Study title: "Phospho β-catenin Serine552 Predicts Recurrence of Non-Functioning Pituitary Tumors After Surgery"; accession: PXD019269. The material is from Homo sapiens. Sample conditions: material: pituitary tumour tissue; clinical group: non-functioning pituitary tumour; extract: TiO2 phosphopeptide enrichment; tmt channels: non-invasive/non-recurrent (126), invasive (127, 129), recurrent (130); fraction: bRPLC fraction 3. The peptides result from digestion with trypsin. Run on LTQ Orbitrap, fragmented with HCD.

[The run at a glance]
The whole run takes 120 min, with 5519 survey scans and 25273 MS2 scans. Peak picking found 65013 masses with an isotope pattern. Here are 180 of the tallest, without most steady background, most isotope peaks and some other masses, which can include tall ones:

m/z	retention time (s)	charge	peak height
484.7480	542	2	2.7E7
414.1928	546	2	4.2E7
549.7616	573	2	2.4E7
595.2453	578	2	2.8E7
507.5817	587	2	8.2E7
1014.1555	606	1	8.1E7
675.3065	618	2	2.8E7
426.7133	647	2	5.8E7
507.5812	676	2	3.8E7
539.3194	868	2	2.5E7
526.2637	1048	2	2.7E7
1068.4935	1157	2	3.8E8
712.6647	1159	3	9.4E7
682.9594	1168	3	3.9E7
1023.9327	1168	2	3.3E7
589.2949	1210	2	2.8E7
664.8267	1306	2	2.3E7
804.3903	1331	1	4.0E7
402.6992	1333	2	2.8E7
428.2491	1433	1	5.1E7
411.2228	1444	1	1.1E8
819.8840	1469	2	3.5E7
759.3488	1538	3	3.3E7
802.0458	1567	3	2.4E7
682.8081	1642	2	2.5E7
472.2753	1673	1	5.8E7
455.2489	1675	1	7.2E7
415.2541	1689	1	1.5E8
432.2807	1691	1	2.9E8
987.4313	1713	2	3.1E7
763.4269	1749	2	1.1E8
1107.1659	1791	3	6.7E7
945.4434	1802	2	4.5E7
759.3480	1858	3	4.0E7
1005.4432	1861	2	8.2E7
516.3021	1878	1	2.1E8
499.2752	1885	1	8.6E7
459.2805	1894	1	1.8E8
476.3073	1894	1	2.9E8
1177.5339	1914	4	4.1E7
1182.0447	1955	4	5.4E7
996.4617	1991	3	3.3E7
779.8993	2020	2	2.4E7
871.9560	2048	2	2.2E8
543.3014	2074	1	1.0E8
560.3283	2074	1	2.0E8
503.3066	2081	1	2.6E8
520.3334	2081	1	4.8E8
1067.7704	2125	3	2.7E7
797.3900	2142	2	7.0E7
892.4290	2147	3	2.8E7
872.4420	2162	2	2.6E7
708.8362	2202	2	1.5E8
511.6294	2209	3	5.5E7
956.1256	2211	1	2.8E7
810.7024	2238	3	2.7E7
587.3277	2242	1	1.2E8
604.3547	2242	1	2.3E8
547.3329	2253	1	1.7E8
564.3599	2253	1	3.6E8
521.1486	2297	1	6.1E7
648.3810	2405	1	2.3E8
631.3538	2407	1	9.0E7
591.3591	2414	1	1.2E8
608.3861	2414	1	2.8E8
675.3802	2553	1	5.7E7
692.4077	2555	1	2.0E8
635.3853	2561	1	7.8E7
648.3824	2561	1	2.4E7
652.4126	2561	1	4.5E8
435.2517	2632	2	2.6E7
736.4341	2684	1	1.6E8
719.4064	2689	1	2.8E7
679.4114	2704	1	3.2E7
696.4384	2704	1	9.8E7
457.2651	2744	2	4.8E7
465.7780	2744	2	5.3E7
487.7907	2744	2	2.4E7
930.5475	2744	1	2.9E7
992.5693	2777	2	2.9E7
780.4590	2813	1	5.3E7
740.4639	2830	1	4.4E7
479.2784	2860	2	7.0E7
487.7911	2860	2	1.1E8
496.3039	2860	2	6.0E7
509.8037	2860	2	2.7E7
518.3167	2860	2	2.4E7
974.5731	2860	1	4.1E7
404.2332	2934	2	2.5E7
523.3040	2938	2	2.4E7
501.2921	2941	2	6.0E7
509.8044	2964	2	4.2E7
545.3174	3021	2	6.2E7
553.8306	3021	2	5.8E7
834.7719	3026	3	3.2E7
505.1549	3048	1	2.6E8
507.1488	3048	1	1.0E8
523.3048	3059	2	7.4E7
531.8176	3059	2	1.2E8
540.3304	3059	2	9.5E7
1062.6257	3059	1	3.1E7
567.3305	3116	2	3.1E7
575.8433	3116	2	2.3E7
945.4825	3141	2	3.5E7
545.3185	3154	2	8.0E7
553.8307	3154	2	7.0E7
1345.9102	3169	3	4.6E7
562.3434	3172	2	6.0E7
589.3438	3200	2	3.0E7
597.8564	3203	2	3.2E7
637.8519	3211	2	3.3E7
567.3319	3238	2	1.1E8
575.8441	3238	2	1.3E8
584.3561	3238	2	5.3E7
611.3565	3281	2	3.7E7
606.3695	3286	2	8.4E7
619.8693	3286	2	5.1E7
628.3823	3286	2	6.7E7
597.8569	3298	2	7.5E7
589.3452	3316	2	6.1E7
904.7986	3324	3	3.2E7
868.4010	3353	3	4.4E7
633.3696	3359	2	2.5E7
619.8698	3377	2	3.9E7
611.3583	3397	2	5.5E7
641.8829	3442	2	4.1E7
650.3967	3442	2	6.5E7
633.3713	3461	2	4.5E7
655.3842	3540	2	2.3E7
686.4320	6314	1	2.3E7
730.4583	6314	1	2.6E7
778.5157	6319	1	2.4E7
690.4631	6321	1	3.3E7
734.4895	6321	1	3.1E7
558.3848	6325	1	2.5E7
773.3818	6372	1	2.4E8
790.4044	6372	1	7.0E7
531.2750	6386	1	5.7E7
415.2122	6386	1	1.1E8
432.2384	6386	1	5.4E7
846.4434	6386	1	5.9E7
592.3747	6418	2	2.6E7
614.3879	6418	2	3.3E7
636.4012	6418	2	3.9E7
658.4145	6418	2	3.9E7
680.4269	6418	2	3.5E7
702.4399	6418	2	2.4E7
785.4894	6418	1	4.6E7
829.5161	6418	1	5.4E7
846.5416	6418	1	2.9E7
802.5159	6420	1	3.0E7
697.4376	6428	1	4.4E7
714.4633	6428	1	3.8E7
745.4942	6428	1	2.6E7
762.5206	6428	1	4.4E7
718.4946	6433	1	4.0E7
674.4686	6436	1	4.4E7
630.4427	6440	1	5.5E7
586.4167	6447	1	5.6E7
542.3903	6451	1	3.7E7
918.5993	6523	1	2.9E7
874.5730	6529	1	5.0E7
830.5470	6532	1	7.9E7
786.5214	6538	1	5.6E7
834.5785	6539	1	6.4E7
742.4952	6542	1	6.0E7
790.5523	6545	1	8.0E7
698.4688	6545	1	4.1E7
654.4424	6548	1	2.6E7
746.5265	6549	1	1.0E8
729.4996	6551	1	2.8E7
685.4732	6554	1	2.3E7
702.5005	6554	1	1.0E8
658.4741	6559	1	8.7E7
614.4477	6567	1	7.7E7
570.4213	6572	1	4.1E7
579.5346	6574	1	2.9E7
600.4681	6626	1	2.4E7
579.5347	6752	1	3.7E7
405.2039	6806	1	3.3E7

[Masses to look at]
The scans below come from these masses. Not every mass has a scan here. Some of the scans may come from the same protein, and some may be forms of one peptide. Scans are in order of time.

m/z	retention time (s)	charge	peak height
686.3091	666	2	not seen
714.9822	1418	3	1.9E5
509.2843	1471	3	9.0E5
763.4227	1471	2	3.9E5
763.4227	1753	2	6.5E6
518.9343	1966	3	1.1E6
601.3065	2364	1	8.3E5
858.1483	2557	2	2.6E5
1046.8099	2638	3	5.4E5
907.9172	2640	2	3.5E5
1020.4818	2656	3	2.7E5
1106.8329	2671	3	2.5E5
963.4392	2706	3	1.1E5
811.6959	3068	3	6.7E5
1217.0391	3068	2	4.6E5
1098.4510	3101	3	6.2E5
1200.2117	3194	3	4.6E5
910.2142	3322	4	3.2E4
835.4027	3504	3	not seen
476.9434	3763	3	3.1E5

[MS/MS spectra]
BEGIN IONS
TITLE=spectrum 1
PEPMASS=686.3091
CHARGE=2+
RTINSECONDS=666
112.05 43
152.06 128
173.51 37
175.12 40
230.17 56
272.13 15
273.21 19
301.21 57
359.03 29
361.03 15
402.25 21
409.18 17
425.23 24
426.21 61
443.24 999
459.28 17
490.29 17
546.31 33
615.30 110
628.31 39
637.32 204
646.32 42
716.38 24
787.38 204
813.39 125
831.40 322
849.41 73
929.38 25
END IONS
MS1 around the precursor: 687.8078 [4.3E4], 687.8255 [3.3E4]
Peak identities: {"y1+": 175.12, "tag ion": 230.17, "y2-NH3+": 272.13, "a1+": 273.21, "b1+": 301.21, "b2+": 402.25, "y4-H2O+": 425.23, "y4-NH3+": 426.21, "y4+": 443.24, "b3+": 459.28, "b4+": 546.31, "p-H3PO4++": 637.32, "b6-H3PO4+": 716.38, "b7-H3PO4+": 831.40, "b7+": 929.38}
Rank 1: (tmt)-ATGSTS(ph)DPGNR - 0.65; or (tmt)-ATGST(ph)SDPGNR - 0.30
From: Ubiquitin carboxyl-terminal hydrolase CYLD (CYLD, Q9NQC7)

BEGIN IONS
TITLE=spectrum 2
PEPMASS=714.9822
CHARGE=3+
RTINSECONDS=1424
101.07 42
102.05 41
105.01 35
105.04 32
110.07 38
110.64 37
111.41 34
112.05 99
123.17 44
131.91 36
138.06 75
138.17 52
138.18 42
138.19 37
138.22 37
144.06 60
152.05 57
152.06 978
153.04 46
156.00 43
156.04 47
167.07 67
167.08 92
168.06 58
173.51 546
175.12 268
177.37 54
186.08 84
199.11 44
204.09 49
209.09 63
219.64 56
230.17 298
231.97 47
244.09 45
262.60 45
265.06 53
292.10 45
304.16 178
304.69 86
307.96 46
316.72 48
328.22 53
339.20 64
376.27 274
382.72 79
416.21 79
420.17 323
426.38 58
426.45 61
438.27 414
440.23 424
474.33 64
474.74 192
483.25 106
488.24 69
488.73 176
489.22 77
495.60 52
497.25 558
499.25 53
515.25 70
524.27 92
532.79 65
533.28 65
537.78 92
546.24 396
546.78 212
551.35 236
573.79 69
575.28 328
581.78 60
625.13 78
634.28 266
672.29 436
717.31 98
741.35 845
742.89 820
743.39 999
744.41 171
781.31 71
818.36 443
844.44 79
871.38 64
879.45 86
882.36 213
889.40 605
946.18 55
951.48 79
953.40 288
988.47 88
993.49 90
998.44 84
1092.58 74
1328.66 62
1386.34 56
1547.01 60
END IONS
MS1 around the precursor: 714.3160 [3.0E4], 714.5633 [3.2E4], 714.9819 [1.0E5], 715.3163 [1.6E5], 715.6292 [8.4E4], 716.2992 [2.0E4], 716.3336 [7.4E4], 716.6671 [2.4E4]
Peak identities: {"immonium E": 102.05, "immonium H": 110.07, "y1+": 175.12, "b2++": 219.64, "tag ion": 230.17, "y2+": 304.16, "b4++": 304.69, "b5-H3PO4++": 339.20, "b6-H3PO4++": 382.72, "b2+": 438.27, "b7-H3PO4++": 440.23, "b7++": 489.22, "b8-H3PO4++": 497.25, "b8++": 546.24, "b9-H3PO4++": 546.78, "b3+": 551.35, "y5+": 634.28, "y6-CH4SO+": 717.31, "y6+": 781.31, "y7-CH4SO+": 818.36, "b7-H3PO4+": 879.45, "y7+": 882.36, "y8-CH4SO+": 889.40, "y8+": 953.40, "y9-CH4SO+": 988.47, "b8-H3PO4+": 993.49}
Rank 1: (tmt)-AHLGS(ph)SDNVATM(ox)SNEER - 0.90; or (tmt)-AHLGSS(ph)DNVATM(ox)SNEER - 0.10
From: Soluble lamin-associated protein of 75 kDa (FAM169A, Q9Y6X4)

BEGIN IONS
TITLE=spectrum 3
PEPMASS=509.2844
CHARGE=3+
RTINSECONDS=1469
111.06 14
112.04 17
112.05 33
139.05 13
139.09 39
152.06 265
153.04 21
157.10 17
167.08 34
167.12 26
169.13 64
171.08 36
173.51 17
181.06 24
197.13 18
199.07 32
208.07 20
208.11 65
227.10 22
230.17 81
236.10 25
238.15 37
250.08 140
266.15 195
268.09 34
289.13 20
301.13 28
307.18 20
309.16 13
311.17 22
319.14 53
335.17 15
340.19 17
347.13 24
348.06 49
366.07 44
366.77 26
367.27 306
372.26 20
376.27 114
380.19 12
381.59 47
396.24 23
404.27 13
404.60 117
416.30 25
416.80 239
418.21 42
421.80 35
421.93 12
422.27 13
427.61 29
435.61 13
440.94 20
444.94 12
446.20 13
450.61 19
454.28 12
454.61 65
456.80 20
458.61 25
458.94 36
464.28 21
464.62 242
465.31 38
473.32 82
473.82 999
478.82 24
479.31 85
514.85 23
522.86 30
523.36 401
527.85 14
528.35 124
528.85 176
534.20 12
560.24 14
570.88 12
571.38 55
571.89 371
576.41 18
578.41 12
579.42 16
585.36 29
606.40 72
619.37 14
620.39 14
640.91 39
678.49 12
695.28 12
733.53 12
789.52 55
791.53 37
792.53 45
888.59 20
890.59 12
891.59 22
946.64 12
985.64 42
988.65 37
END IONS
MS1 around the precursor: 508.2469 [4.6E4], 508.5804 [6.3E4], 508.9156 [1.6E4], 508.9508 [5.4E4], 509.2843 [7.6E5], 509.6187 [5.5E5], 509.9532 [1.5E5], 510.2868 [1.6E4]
Peak identities: {"int. PV-CO": 169.13, "int. PV": 197.13, "b2-H2O+": 199.07, "tag ion": 230.17, "int. PVN": 311.17, "b3-H2O+": 366.07, "y2++": 367.27, "y1+": 376.27, "y6+++": 381.59, "y3++": 416.80, "y4-NH3++": 465.31, "y4++": 473.82, "y5-NH3++": 514.85, "y5++": 523.36, "y6++": 571.89, "y7-H3PO4++": 606.40, "y2+": 733.53, "y4+": 946.64}
Rank 1: (ac)-SSS(ph)PVNVK(tmt)K(tmt) - 0.85; or (ac)-S(ph)SSPVNVK(tmt)K(tmt) - 0.10
From: Heterogeneous nuclear ribonucleoprotein U (HNRNPU, Q00839)

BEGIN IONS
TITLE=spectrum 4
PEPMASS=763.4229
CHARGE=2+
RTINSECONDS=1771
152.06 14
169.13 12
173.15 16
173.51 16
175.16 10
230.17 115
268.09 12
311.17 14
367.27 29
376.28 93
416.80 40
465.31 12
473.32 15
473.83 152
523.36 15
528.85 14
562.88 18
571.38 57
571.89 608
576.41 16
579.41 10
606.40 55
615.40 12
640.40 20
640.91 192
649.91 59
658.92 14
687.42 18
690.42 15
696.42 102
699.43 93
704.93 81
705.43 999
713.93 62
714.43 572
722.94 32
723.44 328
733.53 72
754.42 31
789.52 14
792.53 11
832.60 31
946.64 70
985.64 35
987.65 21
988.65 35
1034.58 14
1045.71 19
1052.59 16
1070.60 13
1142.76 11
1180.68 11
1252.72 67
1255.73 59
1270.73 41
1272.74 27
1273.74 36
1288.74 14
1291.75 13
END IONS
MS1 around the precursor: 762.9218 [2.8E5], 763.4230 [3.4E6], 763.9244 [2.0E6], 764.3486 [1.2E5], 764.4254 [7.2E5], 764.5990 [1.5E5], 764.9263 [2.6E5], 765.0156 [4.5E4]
Same neutral mass as scan 3, at another charge, but 5 min later. Recurring here: that scan's y1+, y2+, y4+, y4++, y5++ and y6++.
Peak identities: {"tag ion": 230.17, "int. PVN": 311.17, "y1+": 376.28, "y4-NH3++": 465.31, "y4++": 473.83, "y5++": 523.36, "y6++": 571.89, "y7-H3PO4++": 606.40, "y8-H3PO4++": 649.91, "p-H3PO4++": 714.43, "y2+": 733.53, "p-H2O++": 754.42, "y3+": 832.60, "y4+": 946.64, "y5+": 1045.71, "b8-H3PO4+": 1052.59, "y6+": 1142.76, "y7-H2O+": 1291.75}
Rank 1: (ac)-SSS(ph)PVNVK(tmt)K(tmt) - 0.90
From: Heterogeneous nuclear ribonucleoprotein U (HNRNPU, Q00839)

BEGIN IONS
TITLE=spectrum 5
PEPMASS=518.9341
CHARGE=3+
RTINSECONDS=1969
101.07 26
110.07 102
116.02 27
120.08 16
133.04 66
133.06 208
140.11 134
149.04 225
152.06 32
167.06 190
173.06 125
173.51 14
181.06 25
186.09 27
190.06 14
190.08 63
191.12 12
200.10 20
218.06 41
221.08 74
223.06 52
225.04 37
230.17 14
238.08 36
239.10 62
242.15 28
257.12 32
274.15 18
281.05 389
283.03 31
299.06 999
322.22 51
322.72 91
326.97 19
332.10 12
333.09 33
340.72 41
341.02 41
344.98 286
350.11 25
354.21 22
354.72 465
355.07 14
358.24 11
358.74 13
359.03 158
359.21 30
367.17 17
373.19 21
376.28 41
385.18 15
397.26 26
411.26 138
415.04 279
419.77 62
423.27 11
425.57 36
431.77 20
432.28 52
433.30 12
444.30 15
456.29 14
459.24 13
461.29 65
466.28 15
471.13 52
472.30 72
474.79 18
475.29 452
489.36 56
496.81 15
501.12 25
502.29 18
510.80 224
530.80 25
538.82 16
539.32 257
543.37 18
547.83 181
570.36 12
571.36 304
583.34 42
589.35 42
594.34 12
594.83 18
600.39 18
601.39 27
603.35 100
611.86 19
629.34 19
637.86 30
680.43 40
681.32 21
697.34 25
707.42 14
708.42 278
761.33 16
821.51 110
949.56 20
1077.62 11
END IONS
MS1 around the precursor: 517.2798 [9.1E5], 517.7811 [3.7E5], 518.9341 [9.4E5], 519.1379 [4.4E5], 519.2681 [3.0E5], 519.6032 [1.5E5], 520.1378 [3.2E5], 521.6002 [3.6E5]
Peak identities: {"immonium Q": 101.07, "immonium H": 110.07, "immonium C(cam)": 133.04, "y1+": 133.06, "y2-NH3+": 173.06, "y2+": 190.08, "tag ion": 230.17, "int. QAG": 257.12, "y3-H2O+": 332.10, "y3-NH3+": 333.09, "y3+": 350.11, "b4++": 354.72, "b1+": 359.21, "int. QAGQ": 385.18, "b5++": 411.26, "a2+": 444.30, "b6-H2O++": 466.28, "b2+": 472.30, "b6++": 475.29, "b7-NH3++": 502.29, "b7++": 510.80, "b8-NH3++": 530.80, "b8++": 539.32, "a3+": 543.37, "b3+": 571.36, "b9-H2O++": 594.34, "b9-NH3++": 594.83, "b9++": 603.35, "a4+": 680.43, "b4+": 708.42, "b5+": 821.51, "b6+": 949.56, "b8+": 1077.62}
Rank 1: (tmt)-EIVHLQAGQC(cam)GN - 0.50; or (tmt)-EIVHIQAGQC(cam)GN - 0.50
From: Tubulin beta-4B chain (TUBB4B, P68371) (or a close relative)

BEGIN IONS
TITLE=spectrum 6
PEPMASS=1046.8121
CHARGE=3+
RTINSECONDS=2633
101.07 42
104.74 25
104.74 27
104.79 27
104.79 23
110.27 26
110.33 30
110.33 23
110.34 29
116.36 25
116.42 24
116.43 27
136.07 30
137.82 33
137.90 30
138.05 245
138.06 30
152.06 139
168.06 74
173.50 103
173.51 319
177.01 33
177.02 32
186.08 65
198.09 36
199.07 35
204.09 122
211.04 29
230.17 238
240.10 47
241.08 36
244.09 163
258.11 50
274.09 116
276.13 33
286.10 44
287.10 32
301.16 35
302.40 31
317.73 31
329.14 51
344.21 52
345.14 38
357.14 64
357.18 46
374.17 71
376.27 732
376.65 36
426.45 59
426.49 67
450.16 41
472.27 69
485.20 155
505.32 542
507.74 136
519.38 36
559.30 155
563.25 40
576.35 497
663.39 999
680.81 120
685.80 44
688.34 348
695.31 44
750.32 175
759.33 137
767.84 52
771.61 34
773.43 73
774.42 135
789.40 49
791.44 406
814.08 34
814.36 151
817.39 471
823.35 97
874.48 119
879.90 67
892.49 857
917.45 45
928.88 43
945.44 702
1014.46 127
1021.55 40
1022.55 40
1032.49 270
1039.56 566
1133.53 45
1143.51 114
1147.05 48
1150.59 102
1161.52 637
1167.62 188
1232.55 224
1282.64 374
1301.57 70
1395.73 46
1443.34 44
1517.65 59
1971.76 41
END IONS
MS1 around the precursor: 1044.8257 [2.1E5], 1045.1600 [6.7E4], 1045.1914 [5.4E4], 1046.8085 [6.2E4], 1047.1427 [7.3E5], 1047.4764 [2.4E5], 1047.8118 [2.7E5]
Peak identities: {"immonium Q": 101.07, "tag ion": 230.17, "int. EQ-H2O": 240.10, "int. DQ": 244.09, "int. EQ": 258.11, "int. QF": 276.13, "b1+": 344.21, "int. QSE": 345.14, "int. QLD": 357.18, "y1+": 376.27, "b2+": 472.27, "y2+": 505.32, "b3+": 559.30, "y3+": 576.35, "y4+": 663.39, "b4+": 688.34, "y5-H2O+": 773.43, "y5-NH3+": 774.42, "a5+": 789.40, "y5+": 791.44, "b5+": 817.39, "y6-H2O+": 874.48, "y6+": 892.49, "a6+": 917.45, "b6+": 945.44, "b7-H2O+": 1014.46, "y7-H2O+": 1021.55, "y7-H2O+ isotope": 1022.55, "b7+": 1032.49, "y7+": 1039.56, "a8+": 1133.53, "b8-H2O+": 1143.51, "y8-NH3+": 1150.59, "b8+": 1161.52, "y8+": 1167.62, "b9+": 1232.55, "y9+": 1282.64, "b10-H2O+": 1301.57, "y10+": 1395.73, "b12-H3PO4+": 1517.65}
Rank 1: (tmt)-NQSEEQSEASS(ph)EQLDQFTQSAEK(tmt) - 0.50; or (tmt)-NQSEEQSEAS(ph)SEQLDQFTQSAEK(tmt) - 0.45
From: Soluble lamin-associated protein of 75 kDa (FAM169A, Q9Y6X4)

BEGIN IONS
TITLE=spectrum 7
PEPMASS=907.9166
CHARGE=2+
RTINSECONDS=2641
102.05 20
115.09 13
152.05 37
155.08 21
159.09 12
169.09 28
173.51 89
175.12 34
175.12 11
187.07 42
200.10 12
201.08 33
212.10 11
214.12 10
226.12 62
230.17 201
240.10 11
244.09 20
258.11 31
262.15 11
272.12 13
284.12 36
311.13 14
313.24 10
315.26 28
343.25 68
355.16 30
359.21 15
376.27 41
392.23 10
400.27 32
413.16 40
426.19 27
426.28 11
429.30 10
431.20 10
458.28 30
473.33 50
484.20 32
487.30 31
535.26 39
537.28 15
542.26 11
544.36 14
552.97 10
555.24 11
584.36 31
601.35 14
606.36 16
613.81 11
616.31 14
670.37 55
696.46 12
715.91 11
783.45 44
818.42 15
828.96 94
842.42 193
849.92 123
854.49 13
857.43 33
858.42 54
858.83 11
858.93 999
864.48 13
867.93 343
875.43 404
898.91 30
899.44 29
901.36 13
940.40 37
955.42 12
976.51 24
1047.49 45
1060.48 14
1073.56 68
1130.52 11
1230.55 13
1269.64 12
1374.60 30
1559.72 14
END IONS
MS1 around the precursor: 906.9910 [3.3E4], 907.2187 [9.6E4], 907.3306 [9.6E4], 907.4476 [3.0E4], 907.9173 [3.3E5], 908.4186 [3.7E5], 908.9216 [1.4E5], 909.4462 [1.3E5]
Peak identities: {"int. GP": 155.08, "immonium W": 159.09, "y1+": 175.12, "tag ion": 230.17, "y2+": 262.15, "a1+": 315.26, "b1+": 343.25, "b2+": 400.27, "y3-NH3+": 431.20, "b3+": 487.30, "y4+": 535.26, "b5+": 601.35, "y5-H2O+": 616.31, "b6-H3PO4+": 670.37, "y7+": 818.42, "b8-H3PO4+": 842.42, "y8-H2O+": 857.43, "y8-NH3+": 858.42, "p-H3PO4++": 858.93, "y8+": 875.43, "p-H2O++": 898.91, "b9-H3PO4+": 899.44, "b8+": 940.40, "y10+": 1047.49, "y13-H3PO4+": 1230.55, "b13-H3PO4+": 1269.64, "y15-H3PO4+": 1374.60}
Rank 1: (tmt)-LGSGGS(ph)GDGPSVSWSR - 0.99
From: Centrosomal protein CCDC61 (CCDC61, Q9Y6R9)

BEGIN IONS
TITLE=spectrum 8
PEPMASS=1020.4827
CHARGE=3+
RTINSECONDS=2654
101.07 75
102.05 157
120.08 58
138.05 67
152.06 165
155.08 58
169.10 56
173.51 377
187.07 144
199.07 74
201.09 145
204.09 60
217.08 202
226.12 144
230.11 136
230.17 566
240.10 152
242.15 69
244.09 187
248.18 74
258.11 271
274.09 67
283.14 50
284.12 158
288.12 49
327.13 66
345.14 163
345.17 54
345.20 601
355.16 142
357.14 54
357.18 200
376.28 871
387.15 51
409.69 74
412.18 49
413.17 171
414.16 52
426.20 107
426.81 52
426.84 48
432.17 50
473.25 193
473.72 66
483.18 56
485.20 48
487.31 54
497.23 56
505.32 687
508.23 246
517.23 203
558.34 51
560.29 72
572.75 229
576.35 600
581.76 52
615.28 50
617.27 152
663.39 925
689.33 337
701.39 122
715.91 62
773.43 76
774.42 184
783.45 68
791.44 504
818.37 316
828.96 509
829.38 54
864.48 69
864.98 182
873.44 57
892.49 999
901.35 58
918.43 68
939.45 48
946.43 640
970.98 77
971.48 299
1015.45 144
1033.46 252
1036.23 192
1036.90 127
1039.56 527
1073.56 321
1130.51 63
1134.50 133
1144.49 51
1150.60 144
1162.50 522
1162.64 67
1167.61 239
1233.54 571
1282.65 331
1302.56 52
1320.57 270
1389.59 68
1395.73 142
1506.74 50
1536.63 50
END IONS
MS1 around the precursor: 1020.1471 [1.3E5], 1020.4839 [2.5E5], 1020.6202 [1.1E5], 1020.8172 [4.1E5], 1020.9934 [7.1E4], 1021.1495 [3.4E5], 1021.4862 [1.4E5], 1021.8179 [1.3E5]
Peak identities: {"immonium Q": 101.07, "immonium E": 102.05, "immonium F": 120.08, "int. SE-H2O": 199.07, "int. EA": 201.09, "int. SE": 217.08, "int. TQ": 230.11, "tag ion": 230.17, "int. EQ-H2O": 240.10, "int. QL": 242.15, "int. DQ": 244.09, "int. EQ": 258.11, "int. SEA": 288.12, "int. QSE-H2O": 327.13, "int. QSE": 345.14, "b1+": 345.20, "int. QLD": 357.18, "y1+": 376.28, "int. EEQ": 387.15, "int. SSEQ": 432.17, "b2+": 473.25, "y2-H2O+": 487.31, "y2+": 505.32, "y3-H2O+": 558.34, "b3+": 560.29, "y3+": 576.35, "y4+": 663.39, "b4+": 689.33, "y5-H2O+": 773.43, "y5-NH3+": 774.42, "y5+": 791.44, "b5+": 818.37, "y6+": 892.49, "a6+": 918.43, "b6+": 946.43, "b7-H2O+": 1015.45, "b7+": 1033.46, "y7+": 1039.56, "a8+": 1134.50, "b8-H2O+": 1144.49, "y8-NH3+": 1150.60, "b8+": 1162.50, "y8+": 1167.61, "b9+": 1233.54, "y9+": 1282.65, "b10-H2O+": 1302.56, "b10+": 1320.57, "b11-H2O+": 1389.59, "y10+": 1395.73, "b12+": 1536.63}
Rank 1: (tmt)-N(deam)QSEEQSEASSEQLDQFTQSAEK(tmt) - 0.98
From: Soluble lamin-associated protein of 75 kDa (FAM169A, Q9Y6X4)

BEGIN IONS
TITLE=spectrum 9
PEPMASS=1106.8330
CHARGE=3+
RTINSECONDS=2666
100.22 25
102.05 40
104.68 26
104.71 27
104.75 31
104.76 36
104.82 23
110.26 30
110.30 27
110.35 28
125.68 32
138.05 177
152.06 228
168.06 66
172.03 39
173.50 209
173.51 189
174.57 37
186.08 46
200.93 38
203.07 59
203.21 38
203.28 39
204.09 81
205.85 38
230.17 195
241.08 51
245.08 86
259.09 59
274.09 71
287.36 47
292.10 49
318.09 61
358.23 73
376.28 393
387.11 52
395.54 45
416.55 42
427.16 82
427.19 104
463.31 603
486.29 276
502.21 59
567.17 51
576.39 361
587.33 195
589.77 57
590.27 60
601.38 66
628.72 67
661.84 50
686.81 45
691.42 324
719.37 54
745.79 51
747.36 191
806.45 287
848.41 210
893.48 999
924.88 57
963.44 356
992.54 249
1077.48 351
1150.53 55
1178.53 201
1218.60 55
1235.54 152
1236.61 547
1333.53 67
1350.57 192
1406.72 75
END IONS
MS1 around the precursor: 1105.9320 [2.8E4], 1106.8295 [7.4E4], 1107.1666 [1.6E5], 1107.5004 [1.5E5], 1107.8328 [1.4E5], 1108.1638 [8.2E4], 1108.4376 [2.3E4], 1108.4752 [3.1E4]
Peak identities: {"immonium E": 102.05, "int. DS": 203.07, "tag ion": 230.17, "int. ED": 245.08, "int. DSD": 318.09, "b1+": 358.23, "y1+": 376.28, "y2+": 463.31, "b2+": 486.29, "y3+": 576.39, "b3+": 587.33, "y4+": 691.42, "a4+": 719.37, "b4+": 747.36, "y5+": 806.45, "b5+": 848.41, "y6+": 893.48, "b6+": 963.44, "y7+": 992.54, "b7+": 1077.48, "a8+": 1150.53, "b8+": 1178.53, "y9-H2O+": 1218.60, "b9+": 1235.54, "y9+": 1236.61, "b10+": 1350.57, "y11+": 1406.72}
Rank 1: (tmt)-QQTC(cam)TDNTGDSDDSASGIEDVSDDLSK(tmt) - 0.99
From: Terminal uridylyltransferase 4 (TUT4, Q5TAX3)

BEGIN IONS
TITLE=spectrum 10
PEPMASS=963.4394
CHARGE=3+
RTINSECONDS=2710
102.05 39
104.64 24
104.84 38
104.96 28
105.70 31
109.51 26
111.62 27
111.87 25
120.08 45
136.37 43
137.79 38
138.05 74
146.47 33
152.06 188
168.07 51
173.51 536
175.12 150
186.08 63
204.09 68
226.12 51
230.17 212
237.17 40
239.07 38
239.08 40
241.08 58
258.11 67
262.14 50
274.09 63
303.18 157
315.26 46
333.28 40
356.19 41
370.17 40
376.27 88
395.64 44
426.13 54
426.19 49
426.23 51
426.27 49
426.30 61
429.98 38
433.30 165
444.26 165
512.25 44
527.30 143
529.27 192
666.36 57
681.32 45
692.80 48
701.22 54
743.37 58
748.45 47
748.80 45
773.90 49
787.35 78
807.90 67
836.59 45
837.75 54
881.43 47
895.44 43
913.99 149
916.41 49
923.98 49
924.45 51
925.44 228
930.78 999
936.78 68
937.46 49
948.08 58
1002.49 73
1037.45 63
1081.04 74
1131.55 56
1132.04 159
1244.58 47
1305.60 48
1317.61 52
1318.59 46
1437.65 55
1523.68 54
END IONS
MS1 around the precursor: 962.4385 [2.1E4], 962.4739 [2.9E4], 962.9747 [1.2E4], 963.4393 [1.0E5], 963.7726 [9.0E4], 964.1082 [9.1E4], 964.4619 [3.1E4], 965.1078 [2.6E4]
Peak identities: {"immonium E": 102.05, "immonium F": 120.08, "y1+": 175.12, "tag ion": 230.17, "y2+": 303.18, "a1+": 315.26, "b6++": 444.26, "y4-NH3+": 512.25, "b8-H3PO4++": 527.30, "y4+": 529.27, "b12-H3PO4++": 743.37, "y6+": 787.35, "b13-H3PO4++": 807.90, "b14-H3PO4++": 881.43, "y7+": 916.41, "p-H3PO4+++": 930.78, "b16-H3PO4++": 1002.49, "b18-H3PO4++": 1131.55, "b20-H3PO4++": 1244.58, "y10+": 1305.60, "b11-NH3+": 1437.65}
Rank 1: (tmt)-LESTARPS(ph)ESSEEFLEEEPEQR - 0.75; or (tmt)-LESTARPSES(ph)SEEFLEEEPEQR - 0.05; or something else - 0.20
From: Soluble lamin-associated protein of 75 kDa (FAM169A, Q9Y6X4)

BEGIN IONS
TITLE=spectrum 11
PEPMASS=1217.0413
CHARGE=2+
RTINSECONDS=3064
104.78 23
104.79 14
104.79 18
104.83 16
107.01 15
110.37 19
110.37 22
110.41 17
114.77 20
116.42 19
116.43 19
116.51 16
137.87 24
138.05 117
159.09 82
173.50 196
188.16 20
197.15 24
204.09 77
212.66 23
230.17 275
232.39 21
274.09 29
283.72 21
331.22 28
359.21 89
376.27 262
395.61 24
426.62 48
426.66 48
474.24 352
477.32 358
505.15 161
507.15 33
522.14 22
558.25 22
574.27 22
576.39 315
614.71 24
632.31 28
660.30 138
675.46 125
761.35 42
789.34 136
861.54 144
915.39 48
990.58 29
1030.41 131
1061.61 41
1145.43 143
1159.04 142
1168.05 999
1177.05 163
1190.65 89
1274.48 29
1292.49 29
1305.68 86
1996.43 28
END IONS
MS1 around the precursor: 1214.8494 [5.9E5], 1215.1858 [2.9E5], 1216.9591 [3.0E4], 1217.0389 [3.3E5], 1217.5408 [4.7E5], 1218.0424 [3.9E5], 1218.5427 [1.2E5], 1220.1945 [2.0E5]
Peak identities: {"immonium W": 159.09, "tag ion": 230.17, "a1+": 331.22, "b1+": 359.21, "y1+": 376.27, "b2+": 474.24, "y2+": 477.32, "y3+": 576.39, "a4+": 632.31, "b4+": 660.30, "y4+": 675.46, "a5+": 761.35, "b5+": 789.34, "y5+": 861.54, "b7-H3PO4+": 915.39, "y6+": 990.58, "b8-H3PO4+": 1030.41, "y7+": 1061.61, "b9-H3PO4+": 1145.43, "p-H3PO4++": 1168.05, "y8+": 1190.65, "b10-H3PO4+": 1274.48, "y9+": 1305.68}
Rank 1: (tmt)-EDGEEGS(ph)DDEAEWVVTK(tmt) - 0.99
From: EH domain-containing protein 2 (EHD2, Q9NZN4)

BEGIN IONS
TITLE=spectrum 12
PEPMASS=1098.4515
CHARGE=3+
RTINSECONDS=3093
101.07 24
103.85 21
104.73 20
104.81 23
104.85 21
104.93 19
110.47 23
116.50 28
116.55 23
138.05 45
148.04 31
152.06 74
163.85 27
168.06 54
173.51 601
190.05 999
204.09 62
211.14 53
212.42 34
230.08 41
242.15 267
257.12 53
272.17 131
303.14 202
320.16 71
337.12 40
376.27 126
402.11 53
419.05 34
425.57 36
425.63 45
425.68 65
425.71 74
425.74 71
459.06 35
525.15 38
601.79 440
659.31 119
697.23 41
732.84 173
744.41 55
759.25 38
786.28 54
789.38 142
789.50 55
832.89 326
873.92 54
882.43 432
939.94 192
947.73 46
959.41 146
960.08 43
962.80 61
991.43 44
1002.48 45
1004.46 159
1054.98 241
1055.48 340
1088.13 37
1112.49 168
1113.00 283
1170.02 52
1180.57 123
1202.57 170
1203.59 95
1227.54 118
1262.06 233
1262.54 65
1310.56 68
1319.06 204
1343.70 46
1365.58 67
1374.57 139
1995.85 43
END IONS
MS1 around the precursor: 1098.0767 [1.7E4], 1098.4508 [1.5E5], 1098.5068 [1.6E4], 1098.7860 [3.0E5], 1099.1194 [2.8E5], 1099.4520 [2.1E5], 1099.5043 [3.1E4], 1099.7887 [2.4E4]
Peak identities: {"immonium Q": 101.07, "b1+": 190.05, "int. ND": 230.08, "int. LQ": 242.15, "int. QQ": 257.12, "y2+": 272.17, "b2+": 303.14, "y10++": 601.79, "y11++": 659.31, "y12++": 732.84, "y6+": 744.41, "y13++": 789.38, "y14++": 832.89, "y15-NH3++": 873.92, "y15++": 882.43, "y16++": 939.94, "y8+": 1002.48, "y17++": 1004.46, "y18++": 1054.98, "y18++ isotope": 1055.48, "y19++": 1112.49, "y19++ isotope": 1113.00, "y20++": 1170.02, "y10+": 1202.57, "y23-H3PO4++": 1319.06}
Rank 1: (ac)-M(ox)LQQDS(ph)NDDTEDVSLFDAEEETTNRPR - 0.99
From: Golgi apparatus membrane protein TVP23 homolog B (TVP23B, Q9NYZ1) (or a close relative)

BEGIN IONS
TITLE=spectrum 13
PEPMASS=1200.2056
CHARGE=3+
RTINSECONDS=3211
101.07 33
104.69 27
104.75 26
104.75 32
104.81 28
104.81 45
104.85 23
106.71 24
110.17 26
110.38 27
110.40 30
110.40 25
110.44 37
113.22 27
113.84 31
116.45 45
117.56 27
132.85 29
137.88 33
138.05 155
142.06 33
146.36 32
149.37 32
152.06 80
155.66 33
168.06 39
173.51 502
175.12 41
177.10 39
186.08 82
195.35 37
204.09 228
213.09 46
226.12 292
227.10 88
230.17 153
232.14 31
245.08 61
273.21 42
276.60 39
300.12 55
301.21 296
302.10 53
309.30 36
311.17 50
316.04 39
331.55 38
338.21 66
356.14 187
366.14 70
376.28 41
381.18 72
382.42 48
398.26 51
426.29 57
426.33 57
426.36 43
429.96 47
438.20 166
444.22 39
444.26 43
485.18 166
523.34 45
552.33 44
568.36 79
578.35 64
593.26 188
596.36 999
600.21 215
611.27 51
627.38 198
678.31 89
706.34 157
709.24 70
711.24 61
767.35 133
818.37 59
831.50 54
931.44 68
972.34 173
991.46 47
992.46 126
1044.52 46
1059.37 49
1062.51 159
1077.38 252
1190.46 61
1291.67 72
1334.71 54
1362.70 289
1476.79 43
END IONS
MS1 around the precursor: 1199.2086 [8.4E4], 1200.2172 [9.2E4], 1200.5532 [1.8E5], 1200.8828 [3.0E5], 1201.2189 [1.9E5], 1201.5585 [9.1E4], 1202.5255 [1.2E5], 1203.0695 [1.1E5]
Peak identities: {"immonium Q": 101.07, "tag ion": 230.17, "a1+": 273.21, "int. PDS": 300.12, "b1+": 301.21, "int. DEG": 302.10, "int. PEE": 356.14, "b2+": 398.26, "int. PQPD": 438.20, "int. PEEE": 485.18, "a4+": 568.36, "b4-H2O+": 578.35, "b4+": 596.36, "int. PEEED": 600.21, "int. PDSS(ph)LE": 709.24, "y10-H2O+": 1059.37, "y10+": 1077.38, "y11+": 1190.46, "b11+": 1291.67, "a12+": 1334.71, "b12+": 1362.70}
Rank 1: (tmt)-APPTPPPSTDTAPQPDSS(ph)LEILPEEEDEGADS - 0.30; or (tmt)-APPTPPPSTDTAPQPDS(ph)SLEILPEEEDEGADS - 0.30; or something else - 0.40
From: TBC1 domain family member 17 (TBC1D17, Q9HA65), if the peptide is right

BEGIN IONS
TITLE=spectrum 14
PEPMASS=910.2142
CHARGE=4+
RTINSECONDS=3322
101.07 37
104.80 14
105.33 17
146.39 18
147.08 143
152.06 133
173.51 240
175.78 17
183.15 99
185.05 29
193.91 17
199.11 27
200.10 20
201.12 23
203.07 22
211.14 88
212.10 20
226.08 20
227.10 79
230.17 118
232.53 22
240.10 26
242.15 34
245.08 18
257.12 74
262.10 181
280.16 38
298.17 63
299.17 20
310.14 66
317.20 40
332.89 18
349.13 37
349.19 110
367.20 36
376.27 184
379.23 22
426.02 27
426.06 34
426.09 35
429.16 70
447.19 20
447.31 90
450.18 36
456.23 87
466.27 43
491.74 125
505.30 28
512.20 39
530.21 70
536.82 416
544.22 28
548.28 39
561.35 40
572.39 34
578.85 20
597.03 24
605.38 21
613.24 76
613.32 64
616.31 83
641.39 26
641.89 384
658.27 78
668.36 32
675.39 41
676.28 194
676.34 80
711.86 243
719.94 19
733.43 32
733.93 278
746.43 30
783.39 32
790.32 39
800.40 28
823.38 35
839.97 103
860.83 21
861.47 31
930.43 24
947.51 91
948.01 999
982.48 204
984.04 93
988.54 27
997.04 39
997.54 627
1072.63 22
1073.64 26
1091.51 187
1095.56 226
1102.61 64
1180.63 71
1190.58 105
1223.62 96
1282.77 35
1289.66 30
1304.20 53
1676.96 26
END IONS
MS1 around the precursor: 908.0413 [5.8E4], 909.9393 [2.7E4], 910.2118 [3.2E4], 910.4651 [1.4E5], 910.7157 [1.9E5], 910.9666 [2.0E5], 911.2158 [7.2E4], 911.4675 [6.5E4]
Peak identities: {"immonium Q": 101.07, "y1+": 147.08, "int. PL-CO": 183.15, "int. SD-H2O": 185.05, "int. PE-CO": 199.11, "int. LS": 201.12, "int. SD": 203.07, "int. PL": 211.14, "int. NP": 212.10, "int. PE": 227.10, "tag ion": 230.17, "y2-NH3+": 245.08, "y2+": 262.10, "int. LPS-H2O": 280.16, "int. LPS": 298.17, "b1+": 317.20, "y3+": 349.13, "int. PDTD": 429.16, "y4+": 450.18, "int. PETSD": 530.21, "b6++": 536.82, "int. PSPDTD": 613.24, "int. PLSSVE": 613.32, "b4+": 616.31, "b8++": 641.89, "y6-H2O+": 658.27, "y6+": 676.28, "b10++": 733.93, "y7+": 790.32, "b12++": 839.97, "b14++": 948.01, "b15-H2O++": 988.54, "b15++": 997.54, "b6+": 1072.63, "b17++": 1102.61, "b19-H2O++": 1180.63, "b8+": 1282.77}
Rank 1: (tmt)-SPSDVK(tmt)PLPSPDTDVPLSSVEIENPETSDQ - 0.99
From: Glycophorin-A (GYPA, P02724)

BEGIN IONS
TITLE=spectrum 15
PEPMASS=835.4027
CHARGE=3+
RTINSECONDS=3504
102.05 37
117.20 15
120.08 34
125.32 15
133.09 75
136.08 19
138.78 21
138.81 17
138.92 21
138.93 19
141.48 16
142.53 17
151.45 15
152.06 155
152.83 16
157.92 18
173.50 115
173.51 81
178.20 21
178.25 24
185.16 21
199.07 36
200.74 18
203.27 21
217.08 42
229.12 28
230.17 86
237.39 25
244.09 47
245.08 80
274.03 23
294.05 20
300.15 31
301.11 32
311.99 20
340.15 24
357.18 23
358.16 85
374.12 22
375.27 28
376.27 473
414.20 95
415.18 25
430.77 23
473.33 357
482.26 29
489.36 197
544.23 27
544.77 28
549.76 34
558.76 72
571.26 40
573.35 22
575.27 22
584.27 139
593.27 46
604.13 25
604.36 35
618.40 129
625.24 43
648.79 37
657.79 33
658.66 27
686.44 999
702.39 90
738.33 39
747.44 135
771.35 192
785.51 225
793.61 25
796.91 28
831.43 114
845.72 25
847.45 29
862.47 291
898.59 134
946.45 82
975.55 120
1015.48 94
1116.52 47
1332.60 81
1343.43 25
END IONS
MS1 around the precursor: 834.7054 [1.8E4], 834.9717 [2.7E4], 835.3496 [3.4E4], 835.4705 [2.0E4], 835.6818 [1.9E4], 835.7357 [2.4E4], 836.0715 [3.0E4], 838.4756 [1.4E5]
Peak identities: {"immonium E": 102.05, "tag ion": 230.17, "int. LDE-H2O": 340.15, "int. LDE": 358.16, "int. EED": 374.12, "y1+": 376.27, "y2+": 489.36, "y3+": 618.40, "b4+": 702.39, "y4+": 747.44, "b5+": 831.43, "y5+": 862.47, "b6+": 946.45, "y6+": 975.55, "b7-H3PO4+": 1015.48, "b8-H3PO4+": 1116.52, "b10-H3PO4+": 1332.60}
Rank 1: (tmt)-ITEEEDS(ph)TSEVLDEELK(tmt) - 0.90; or (tmt)-ITEEEDST(ph)SEVLDEELK(tmt) - 0.10
From: Soluble lamin-associated protein of 75 kDa (FAM169A, Q9Y6X4)

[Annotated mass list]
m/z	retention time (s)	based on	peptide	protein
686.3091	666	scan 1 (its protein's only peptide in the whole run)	(tmt)-ATGSTS(ph)DPGNR (site uncertain)	CYLD (rests on one peptide)
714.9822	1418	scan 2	(tmt)-AHLGS(ph)SDNVATM(ox)SNEER (site uncertain)	FAM169A
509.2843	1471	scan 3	(ac)-SSS(ph)PVNVK(tmt)K(tmt) (site uncertain)	HNRNPU
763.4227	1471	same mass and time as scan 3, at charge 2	(ac)-SSS(ph)PVNVK(tmt)K(tmt) (site uncertain)	HNRNPU
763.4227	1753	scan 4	(ac)-SSS(ph)PVNVK(tmt)K(tmt)	HNRNPU
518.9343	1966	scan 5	(tmt)-EIVHLQAGQC(cam)GN (I or L uncertain)	TUBB4B (or a close relative)
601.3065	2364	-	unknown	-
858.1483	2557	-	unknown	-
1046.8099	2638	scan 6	(tmt)-NQSEEQSEASS(ph)EQLDQFTQSAEK(tmt) (site uncertain)	FAM169A
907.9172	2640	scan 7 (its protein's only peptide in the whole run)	(tmt)-LGSGGS(ph)GDGPSVSWSR	CCDC61 (rests on one peptide)
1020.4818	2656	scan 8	(tmt)-N(deam)QSEEQSEASSEQLDQFTQSAEK(tmt)	FAM169A
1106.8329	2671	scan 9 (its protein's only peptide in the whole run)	(tmt)-QQTC(cam)TDNTGDSDDSASGIEDVSDDLSK(tmt)	TUT4 (rests on one peptide)
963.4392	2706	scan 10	(tmt)-LESTARPS(ph)ESSEEFLEEEPEQR (site uncertain)	FAM169A
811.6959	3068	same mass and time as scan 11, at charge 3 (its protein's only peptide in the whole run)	(tmt)-EDGEEGS(ph)DDEAEWVVTK(tmt)	EHD2 (rests on one peptide)
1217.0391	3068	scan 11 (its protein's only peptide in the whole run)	(tmt)-EDGEEGS(ph)DDEAEWVVTK(tmt)	EHD2 (rests on one peptide)
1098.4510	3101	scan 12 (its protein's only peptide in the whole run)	(ac)-M(ox)LQQDS(ph)NDDTEDVSLFDAEEETTNRPR	TVP23B (or a close relative) (rests on one peptide)
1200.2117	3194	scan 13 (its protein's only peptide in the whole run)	(tmt)-APPTPPPSTDTAPQPDSS(ph)LEILPEEEDEGADS (only a guess)	TBC1D17, if the peptide is right (rests on one peptide)
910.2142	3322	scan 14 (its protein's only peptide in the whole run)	(tmt)-SPSDVK(tmt)PLPSPDTDVPLSSVEIENPETSDQ	GYPA (rests on one peptide)
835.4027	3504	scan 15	(tmt)-ITEEEDS(ph)TSEVLDEELK(tmt) (site uncertain)	FAM169A
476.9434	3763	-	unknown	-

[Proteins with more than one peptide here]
- Scans 2, 6, 8, 10 and 15: 4 peptides of Soluble lamin-associated protein of 75 kDa (FAM169A, Q9Y6X4). These scans cover residues 369-390, 441-457, 522-538 and 609-631 of its 670 residues.